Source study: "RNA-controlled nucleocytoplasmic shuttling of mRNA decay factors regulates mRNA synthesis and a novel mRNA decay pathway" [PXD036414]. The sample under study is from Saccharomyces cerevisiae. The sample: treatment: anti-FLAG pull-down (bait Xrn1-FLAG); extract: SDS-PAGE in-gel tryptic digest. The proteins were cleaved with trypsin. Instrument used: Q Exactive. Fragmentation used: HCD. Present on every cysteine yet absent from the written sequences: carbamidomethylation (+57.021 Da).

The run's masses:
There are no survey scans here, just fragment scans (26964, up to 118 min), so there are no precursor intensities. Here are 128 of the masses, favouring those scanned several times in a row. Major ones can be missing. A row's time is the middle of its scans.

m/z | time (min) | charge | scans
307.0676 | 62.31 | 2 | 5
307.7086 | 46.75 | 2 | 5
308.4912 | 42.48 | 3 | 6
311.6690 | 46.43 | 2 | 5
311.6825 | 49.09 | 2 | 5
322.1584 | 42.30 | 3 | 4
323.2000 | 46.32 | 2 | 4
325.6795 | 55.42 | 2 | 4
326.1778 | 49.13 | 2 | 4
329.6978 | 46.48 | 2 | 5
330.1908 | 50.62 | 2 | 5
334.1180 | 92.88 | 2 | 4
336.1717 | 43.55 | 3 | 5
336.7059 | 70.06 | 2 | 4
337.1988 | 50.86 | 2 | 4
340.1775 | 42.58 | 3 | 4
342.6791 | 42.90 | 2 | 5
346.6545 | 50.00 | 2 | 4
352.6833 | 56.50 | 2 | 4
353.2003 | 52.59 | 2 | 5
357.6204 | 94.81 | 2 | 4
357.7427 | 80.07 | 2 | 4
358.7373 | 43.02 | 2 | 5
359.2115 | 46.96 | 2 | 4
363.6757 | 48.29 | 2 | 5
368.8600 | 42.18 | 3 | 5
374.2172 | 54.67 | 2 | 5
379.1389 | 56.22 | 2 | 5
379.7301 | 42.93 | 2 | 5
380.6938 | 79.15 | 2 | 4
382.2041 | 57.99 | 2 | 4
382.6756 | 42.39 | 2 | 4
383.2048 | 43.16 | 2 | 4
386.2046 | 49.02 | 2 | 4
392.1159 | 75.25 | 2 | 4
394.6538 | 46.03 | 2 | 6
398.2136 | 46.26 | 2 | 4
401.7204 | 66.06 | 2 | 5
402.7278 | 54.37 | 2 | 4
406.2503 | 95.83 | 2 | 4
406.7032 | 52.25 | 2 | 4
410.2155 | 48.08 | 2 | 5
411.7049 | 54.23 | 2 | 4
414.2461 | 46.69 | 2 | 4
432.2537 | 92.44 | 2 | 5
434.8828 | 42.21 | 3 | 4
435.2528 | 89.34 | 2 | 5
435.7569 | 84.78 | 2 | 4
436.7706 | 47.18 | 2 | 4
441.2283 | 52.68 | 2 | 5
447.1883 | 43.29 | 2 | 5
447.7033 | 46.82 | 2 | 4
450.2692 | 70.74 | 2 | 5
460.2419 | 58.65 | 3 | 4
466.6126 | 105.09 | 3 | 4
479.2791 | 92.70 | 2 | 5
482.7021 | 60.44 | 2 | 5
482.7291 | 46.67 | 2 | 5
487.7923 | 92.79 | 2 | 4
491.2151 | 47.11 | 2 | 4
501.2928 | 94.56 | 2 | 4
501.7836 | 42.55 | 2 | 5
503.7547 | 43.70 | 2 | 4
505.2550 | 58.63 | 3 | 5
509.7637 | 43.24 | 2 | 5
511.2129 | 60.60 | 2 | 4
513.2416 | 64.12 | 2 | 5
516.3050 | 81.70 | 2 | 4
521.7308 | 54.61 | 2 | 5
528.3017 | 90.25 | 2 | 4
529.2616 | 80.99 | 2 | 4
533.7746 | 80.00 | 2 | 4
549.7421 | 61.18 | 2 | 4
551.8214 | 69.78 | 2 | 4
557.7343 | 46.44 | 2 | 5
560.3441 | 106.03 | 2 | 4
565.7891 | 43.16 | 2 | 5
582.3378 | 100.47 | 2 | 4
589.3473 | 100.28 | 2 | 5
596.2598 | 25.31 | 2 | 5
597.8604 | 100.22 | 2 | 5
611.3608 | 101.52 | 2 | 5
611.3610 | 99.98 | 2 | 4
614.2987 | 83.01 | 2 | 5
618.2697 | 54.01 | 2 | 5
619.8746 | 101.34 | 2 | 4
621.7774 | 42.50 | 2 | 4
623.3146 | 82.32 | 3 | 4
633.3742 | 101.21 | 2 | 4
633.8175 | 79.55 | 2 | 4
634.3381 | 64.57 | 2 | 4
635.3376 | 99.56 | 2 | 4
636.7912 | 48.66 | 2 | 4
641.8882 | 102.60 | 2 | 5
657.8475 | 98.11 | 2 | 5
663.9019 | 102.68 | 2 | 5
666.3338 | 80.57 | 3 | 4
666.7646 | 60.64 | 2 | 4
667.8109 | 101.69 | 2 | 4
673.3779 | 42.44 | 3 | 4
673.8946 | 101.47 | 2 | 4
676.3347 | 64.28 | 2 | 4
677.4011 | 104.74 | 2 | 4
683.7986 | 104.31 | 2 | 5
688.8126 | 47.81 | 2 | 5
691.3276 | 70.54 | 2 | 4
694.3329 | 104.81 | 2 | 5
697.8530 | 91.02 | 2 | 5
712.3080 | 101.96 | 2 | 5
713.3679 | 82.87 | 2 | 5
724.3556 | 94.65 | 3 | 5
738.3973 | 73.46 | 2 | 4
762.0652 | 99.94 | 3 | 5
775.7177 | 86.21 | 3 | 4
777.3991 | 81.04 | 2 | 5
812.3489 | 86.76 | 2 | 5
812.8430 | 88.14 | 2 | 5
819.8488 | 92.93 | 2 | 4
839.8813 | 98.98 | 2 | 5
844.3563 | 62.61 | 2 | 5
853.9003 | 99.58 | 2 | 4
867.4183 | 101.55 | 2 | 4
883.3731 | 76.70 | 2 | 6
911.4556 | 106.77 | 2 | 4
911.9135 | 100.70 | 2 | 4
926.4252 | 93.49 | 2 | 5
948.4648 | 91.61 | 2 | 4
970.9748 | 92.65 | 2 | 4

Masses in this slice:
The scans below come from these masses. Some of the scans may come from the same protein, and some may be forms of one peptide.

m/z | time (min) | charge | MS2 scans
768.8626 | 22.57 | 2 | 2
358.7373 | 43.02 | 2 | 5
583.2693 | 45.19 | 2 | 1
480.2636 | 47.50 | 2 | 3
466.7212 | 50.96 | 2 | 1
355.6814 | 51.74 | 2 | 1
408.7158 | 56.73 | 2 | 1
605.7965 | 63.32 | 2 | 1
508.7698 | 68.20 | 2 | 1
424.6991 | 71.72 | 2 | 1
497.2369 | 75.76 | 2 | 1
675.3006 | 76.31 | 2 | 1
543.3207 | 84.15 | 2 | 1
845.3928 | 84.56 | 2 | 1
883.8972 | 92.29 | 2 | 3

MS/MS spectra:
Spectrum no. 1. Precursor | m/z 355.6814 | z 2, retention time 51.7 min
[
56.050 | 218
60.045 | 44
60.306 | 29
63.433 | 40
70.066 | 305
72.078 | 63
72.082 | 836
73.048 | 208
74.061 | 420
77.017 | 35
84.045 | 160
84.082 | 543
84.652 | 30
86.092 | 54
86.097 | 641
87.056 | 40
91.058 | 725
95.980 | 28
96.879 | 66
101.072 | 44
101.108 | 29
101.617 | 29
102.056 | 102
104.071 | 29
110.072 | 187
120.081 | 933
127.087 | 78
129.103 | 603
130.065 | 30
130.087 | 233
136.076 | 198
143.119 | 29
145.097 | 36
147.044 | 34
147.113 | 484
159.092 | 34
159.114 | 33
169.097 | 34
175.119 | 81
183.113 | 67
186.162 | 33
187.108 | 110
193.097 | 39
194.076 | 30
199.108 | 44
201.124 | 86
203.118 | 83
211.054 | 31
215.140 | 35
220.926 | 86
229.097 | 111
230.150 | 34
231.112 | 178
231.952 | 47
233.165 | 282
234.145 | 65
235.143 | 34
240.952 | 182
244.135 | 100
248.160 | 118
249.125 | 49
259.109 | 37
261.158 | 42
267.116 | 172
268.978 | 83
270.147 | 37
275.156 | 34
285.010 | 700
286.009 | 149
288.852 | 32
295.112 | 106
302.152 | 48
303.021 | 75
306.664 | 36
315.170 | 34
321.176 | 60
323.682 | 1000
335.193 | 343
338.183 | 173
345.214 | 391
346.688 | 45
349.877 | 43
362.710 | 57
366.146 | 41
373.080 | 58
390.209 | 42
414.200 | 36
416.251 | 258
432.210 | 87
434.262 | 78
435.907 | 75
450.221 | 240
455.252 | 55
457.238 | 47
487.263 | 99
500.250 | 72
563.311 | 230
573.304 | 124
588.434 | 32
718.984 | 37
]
Potential peptides: no peptide assigned

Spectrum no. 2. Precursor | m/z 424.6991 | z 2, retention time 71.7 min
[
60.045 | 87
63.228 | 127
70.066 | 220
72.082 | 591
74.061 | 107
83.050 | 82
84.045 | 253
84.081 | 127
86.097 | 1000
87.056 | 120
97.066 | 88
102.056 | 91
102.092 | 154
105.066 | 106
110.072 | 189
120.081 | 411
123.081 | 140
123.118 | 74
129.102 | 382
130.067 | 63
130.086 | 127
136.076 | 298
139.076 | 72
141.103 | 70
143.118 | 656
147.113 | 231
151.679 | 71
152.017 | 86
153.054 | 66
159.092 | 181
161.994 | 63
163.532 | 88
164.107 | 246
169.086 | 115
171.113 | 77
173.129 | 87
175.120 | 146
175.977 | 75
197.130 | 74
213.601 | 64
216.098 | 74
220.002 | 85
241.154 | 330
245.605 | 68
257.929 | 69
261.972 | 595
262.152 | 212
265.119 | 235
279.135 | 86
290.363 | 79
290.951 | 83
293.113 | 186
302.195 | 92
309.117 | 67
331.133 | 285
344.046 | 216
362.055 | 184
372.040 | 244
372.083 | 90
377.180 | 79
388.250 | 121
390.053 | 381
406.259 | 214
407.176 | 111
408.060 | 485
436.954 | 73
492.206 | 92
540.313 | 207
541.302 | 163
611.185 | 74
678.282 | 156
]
Potential peptides:
1) GIWDDSR 0.98
Annotation:
60.045: imm S
86.097: imm L/I
143.118: a_2
159.092: imm W
171.113: b_2
175.120: y_1
262.152: y_2
331.133: y_5-NH3²⁺
377.180: y_3
492.206: y_4
678.282: y_5

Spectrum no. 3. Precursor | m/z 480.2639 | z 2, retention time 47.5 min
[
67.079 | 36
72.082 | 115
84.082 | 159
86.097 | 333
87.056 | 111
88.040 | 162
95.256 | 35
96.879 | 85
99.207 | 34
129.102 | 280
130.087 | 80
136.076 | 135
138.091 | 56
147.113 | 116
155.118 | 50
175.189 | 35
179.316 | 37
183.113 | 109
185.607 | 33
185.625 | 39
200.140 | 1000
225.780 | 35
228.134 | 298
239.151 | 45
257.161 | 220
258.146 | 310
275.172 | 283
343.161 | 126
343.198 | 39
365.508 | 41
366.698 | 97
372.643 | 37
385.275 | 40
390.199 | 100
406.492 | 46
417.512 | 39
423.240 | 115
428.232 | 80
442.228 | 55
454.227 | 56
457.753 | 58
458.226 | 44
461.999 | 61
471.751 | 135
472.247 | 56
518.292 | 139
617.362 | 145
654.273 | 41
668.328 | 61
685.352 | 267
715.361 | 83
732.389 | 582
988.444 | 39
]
Potential peptides:
1) NIDVKDQK 0.50
2) NLDVKDQK 0.50
Annotation for the leading candidate:
72.082: imm V
84.082: imm K-NH3
86.097: imm L/I
87.056: a_1
88.040: imm D
129.102: y_1-H2O
130.087: y_1-NH3
147.113: y_1
200.140: a_2
228.134: b_2
257.161: y_2-H2O
258.146: y_2-NH3
275.172: y_2
343.161: b_3
343.198: int. DVK
366.698: y_6²⁺
390.199: y_3
423.240: y_7²⁺
442.228: b_4
458.226: int. DVKD
471.751: parent-NH3²⁺
518.292: y_4
617.362: y_5
668.328: b_6-NH3
685.352: b_6
715.361: y_6-NH3
732.389: y_6

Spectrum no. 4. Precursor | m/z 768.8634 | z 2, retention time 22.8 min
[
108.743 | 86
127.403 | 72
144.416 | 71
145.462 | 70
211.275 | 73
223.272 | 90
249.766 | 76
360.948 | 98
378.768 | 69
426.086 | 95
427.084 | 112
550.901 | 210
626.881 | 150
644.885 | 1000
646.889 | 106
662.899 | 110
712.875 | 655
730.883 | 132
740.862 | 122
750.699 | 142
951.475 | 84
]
Potential peptides: unassigned

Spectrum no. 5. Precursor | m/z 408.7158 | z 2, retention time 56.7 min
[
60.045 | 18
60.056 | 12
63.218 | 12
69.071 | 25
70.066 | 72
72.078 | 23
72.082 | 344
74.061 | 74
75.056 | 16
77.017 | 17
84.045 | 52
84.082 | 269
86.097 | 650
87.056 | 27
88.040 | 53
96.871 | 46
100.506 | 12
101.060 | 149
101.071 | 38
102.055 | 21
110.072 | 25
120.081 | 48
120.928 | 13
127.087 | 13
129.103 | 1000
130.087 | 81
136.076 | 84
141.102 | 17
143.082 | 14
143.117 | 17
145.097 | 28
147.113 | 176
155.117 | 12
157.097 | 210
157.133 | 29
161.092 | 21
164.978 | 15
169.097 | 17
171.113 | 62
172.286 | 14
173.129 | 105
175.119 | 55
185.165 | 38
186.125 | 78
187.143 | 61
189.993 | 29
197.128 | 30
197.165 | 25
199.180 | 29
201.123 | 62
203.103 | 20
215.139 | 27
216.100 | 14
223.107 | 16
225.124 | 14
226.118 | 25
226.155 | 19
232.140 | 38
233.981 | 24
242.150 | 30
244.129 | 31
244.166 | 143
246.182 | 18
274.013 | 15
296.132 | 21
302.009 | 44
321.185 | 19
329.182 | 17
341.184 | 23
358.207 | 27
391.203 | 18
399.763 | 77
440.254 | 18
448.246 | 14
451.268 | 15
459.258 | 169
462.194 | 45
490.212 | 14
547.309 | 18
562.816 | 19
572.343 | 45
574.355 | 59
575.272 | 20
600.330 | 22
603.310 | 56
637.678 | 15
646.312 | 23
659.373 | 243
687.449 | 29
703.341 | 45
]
Potential peptides:
1) LGAIDDGR 0.99
Annotation:
86.097: imm L/I
88.040: imm D
143.117: a_2
171.113: b_2
175.119: y_1
232.140: y_2
242.150: b_3
462.194: y_4
575.272: y_5
646.312: y_6
703.341: y_7
Probable co-eluting peptide: GVSITNPK, charge 2, m/z 408.23; its peaks: y_1 147.113, b_2 157.097, b_3 244.129, y_2 244.166, y_3 358.207, y_4 459.258, y_5 572.343, y_6 659.373

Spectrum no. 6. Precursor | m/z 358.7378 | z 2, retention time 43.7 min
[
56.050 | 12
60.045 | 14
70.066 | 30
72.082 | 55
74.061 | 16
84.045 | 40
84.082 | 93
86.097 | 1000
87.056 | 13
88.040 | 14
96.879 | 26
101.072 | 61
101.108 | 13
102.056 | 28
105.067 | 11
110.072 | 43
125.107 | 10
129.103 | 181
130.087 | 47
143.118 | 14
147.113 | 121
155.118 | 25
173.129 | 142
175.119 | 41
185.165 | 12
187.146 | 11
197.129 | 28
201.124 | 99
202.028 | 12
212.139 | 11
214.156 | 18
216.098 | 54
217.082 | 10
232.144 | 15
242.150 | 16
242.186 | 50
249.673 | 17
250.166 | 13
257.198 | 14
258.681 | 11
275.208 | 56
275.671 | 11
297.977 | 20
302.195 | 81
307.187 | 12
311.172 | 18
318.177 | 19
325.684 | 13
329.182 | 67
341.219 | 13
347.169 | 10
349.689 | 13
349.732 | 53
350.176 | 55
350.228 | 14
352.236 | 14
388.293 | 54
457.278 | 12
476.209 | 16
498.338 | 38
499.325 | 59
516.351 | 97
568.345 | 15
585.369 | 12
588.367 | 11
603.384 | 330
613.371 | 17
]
Potential peptides:
1) SLGAKLK 0.65
2) LSGAKLK 0.05
Annotation for the leading candidate:
60.045: a_1
84.082: imm K-NH3
86.097: imm L/I
101.108: imm K
129.103: y_1-H2O
130.087: y_1-NH3
147.113: y_1
173.129: a_2
201.124: b_2
242.150: int. LGA
242.186: y_2-H2O
250.166: y_5-NH3²⁺
258.681: y_5²⁺
311.172: b_4-H2O
329.182: b_4
349.732: parent-H2O²⁺
350.228: parent-NH3²⁺
388.293: y_3
457.278: b_5
499.325: y_5-NH3
516.351: y_5

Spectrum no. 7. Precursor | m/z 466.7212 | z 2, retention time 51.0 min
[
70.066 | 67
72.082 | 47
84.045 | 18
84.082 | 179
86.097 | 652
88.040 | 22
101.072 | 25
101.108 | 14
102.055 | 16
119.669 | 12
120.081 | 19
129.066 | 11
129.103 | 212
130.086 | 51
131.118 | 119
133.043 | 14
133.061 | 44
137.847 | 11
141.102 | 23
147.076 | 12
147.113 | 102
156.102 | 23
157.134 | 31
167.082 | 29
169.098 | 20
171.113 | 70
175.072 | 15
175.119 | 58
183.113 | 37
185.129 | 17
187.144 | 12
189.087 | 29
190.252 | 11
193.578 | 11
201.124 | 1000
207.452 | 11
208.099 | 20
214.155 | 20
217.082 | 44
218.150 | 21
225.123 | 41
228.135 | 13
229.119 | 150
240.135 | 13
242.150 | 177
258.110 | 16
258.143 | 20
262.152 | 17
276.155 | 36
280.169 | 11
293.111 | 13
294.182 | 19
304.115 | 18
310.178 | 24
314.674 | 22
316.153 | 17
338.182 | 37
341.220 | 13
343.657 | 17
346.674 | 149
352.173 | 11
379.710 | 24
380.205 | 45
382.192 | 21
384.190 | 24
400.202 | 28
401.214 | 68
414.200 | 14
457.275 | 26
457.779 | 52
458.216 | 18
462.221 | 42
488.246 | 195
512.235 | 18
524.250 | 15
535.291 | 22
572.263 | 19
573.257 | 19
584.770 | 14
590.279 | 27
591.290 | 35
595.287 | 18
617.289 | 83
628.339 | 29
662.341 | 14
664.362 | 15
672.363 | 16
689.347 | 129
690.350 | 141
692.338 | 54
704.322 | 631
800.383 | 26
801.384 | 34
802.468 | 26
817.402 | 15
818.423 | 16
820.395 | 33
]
Potential peptides:
1) DISESPER 0.99
Annotation:
70.066: imm P
84.045: imm E-H2O
86.097: imm L/I
88.040: a_1
102.055: imm E
175.119: y_1
189.087: int. SE-CO
201.124: a_2
217.082: int. SE
229.119: b_2
304.115: int. SES
316.153: b_3
343.657: y_6-H2O²⁺
384.190: y_3-NH3
400.202: y_7-H2O²⁺
401.214: y_3
488.246: y_4
617.289: y_5
704.322: y_6
800.383: y_7-NH3
817.402: y_7
Probable co-eluting peptide: LQVQGEEK, charge 2, m/z 465.75; its peaks: y_1 147.113, b_2 242.150, y_2 276.155, b_3 341.220, y_4 462.221, y_5 590.279, y_6 689.347

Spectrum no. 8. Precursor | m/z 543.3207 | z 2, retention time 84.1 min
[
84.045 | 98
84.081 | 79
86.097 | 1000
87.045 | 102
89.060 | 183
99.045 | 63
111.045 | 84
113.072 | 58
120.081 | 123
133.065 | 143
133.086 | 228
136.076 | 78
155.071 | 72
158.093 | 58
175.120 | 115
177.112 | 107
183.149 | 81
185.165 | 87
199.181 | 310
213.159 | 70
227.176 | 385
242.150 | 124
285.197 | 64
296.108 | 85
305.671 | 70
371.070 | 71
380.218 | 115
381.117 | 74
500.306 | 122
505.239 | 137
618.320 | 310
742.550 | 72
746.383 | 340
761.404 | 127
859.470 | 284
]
Potential peptides:
1) LLIQLSNER 0.99
Annotation:
84.045: imm E-H2O
86.097: imm L/I
158.093: y_1-NH3
175.120: y_1
199.181: a_2
227.176: b_2
242.150: int. IQ
505.239: y_4
618.320: y_5
746.383: y_6
859.470: y_7

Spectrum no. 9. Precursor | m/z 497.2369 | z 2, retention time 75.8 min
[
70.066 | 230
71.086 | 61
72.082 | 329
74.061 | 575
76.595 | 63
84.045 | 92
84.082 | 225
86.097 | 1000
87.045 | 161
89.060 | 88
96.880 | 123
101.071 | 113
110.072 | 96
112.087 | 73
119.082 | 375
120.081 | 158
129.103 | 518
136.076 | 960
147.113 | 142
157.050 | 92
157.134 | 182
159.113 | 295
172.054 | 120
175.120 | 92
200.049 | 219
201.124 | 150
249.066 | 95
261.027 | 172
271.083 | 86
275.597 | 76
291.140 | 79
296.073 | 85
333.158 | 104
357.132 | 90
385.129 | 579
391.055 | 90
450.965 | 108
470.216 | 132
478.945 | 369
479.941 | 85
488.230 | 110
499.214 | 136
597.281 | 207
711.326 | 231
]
Potential peptides: unassigned

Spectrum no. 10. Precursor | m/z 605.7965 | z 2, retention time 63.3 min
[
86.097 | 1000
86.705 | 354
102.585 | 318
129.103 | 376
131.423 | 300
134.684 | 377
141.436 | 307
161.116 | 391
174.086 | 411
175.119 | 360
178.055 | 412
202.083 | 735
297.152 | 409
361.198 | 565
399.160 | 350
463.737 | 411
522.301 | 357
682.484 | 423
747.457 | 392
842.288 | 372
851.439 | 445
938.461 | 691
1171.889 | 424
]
Potential peptides:
1) NSASSNQSFIR 0.99
Annotation:
86.097: imm L/I
174.086: a_2
175.119: y_1
202.083: b_2
522.301: y_4
851.439: y_7
938.461: y_8

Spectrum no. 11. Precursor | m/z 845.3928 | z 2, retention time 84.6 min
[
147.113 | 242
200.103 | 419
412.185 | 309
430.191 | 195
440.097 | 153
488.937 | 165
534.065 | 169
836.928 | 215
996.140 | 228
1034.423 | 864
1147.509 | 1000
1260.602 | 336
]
Potential peptides:
1) ETAQLLSCQDSFYK 0.90
Annotation:
147.113: y_1
200.103: int. AQ
412.185: b_4-H2O
430.191: b_4
1034.423: y_8
1147.509: y_9
1260.602: y_10

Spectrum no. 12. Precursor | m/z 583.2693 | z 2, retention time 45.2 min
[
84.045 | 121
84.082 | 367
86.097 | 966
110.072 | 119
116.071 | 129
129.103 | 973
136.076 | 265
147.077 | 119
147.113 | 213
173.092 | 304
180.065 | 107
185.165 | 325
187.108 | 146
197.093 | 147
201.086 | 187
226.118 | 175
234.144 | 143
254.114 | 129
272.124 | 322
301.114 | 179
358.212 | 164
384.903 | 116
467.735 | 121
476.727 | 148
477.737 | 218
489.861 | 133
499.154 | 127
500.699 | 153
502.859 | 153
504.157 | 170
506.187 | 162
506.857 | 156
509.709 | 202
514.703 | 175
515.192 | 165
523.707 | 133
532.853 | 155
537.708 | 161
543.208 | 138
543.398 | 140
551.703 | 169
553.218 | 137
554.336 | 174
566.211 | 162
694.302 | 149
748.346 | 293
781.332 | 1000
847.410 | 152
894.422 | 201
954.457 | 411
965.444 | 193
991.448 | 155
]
Potential peptides:
1) EAALSSSGNDSK 0.99
Annotation:
84.045: imm E-H2O
84.082: imm K-NH3
86.097: imm L/I
129.103: y_1-H2O
147.113: y_1
173.092: a_2
201.086: b_2
234.144: y_2
254.114: b_3-H2O
272.124: b_3
694.302: y_7
781.332: y_8
894.422: y_9
965.444: y_10

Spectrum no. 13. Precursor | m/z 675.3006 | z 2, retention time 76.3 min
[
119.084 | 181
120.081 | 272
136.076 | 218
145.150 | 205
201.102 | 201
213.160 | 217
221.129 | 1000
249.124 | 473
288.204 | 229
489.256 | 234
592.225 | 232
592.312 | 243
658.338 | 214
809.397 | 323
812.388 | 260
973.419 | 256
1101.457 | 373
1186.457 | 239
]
Potential peptides:
1) TFECGYALTCK 0.90
Annotation:
120.081: imm F
136.076: imm Y
221.129: a_2
249.124: b_2
592.312: y_5
812.388: y_7
1101.457: y_9

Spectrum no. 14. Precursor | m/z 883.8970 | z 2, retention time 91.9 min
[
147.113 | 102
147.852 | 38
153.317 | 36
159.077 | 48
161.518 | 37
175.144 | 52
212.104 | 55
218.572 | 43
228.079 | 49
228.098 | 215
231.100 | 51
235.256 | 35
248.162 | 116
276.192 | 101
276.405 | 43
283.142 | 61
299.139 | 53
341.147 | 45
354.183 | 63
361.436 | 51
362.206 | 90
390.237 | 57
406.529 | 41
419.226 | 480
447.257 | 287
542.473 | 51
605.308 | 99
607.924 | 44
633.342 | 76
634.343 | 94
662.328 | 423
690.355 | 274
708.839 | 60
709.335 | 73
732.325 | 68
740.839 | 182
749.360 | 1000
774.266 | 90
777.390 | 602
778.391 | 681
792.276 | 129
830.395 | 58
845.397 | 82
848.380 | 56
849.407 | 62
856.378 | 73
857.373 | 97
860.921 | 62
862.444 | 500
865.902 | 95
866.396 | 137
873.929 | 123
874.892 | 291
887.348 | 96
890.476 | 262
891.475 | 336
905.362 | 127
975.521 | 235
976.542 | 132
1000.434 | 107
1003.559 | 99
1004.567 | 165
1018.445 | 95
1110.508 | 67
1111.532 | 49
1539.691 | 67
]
Potential peptides: no confident match

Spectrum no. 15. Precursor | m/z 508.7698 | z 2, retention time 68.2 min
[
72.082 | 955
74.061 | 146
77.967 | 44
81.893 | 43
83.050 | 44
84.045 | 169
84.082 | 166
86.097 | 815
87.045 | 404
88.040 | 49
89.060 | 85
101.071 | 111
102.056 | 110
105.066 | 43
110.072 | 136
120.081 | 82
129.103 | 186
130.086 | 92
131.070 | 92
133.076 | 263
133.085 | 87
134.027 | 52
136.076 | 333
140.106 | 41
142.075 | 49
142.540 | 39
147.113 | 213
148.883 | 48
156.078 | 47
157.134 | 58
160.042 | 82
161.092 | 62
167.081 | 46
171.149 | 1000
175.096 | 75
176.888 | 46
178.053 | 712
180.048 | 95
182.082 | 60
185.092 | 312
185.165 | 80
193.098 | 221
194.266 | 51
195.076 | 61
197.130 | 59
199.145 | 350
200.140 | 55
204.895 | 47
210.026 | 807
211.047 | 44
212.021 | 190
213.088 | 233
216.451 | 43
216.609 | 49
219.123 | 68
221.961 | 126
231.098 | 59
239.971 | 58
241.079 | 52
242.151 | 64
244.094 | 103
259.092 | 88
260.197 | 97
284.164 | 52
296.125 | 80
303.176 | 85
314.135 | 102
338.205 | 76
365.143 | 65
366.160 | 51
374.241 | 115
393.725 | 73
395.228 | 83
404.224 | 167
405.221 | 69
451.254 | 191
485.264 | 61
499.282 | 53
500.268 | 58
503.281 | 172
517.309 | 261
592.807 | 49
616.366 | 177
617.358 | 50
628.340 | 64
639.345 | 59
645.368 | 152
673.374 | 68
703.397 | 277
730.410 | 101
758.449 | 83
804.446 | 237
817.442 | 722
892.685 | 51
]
Potential peptides:
1) DPTSIENIK 0.99
Annotation:
74.061: imm T
84.045: imm E-H2O
84.082: imm K-NH3
86.097: imm L/I
88.040: a_1
102.056: imm E
129.103: y_1-H2O
130.086: y_1-NH3
147.113: y_1
185.092: a_2
195.076: b_2-H2O
213.088: b_2
260.197: y_2
296.125: b_3-H2O
314.135: b_3
374.241: y_3
393.725: y_7-H2O²⁺
451.254: y_8²⁺
503.281: y_4
616.366: y_5
703.397: y_6
804.446: y_7

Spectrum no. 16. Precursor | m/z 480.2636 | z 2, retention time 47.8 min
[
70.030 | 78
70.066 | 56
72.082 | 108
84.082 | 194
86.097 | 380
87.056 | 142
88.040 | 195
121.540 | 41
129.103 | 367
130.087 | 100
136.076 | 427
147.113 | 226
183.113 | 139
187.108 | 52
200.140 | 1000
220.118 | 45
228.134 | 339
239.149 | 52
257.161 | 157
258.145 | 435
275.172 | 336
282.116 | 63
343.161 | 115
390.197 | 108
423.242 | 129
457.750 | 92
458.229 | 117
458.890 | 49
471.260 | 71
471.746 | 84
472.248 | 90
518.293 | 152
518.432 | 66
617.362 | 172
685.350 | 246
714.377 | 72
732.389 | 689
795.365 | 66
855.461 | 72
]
Potential peptides:
1) NIDVKDQK 0.50
2) NLDVKDQK 0.50
Annotation for the leading candidate:
72.082: imm V
84.082: imm K-NH3
86.097: imm L/I
87.056: a_1
88.040: imm D
129.103: y_1-H2O
130.087: y_1-NH3
147.113: y_1
200.140: a_2
228.134: b_2
257.161: y_2-H2O
258.145: y_2-NH3
275.172: y_2
343.161: b_3
390.197: y_3
423.242: y_7²⁺
471.260: parent-H2O²⁺
471.746: parent-NH3²⁺
472.248: parent-NH3²⁺ iso1
518.293: y_4
617.362: y_5
685.350: b_6
714.377: y_6-H2O
732.389: y_6

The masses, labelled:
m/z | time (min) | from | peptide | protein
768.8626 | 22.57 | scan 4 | unknown | -
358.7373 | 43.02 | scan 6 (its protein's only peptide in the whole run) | SLGAKLK (uncertain) | ROK1, if the peptide is right (rests on one peptide)
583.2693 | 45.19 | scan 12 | EAALSSSGNDSK | MYO2
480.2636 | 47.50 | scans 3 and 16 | NIDVKDQK (I or L uncertain) | ENO2 (or a close relative)
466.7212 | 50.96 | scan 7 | DISESPER | THS1
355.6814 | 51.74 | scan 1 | unknown | -
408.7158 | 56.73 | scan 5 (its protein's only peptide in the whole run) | LGAIDDGR | SCH9 (rests on one peptide)
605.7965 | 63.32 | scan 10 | NSASSNQSFIR | URB2
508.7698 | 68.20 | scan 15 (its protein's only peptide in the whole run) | DPTSIENIK | TED1 (rests on one peptide)
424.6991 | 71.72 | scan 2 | GIWDDSR | SDA1
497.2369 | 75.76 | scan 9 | unknown | -
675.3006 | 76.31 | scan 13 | TFECGYALTCK | DIP2
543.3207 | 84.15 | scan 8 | LLIQLSNER | FAR8
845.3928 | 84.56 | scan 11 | ETAQLLSCQDSFYK | SEC24
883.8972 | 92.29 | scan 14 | unknown | -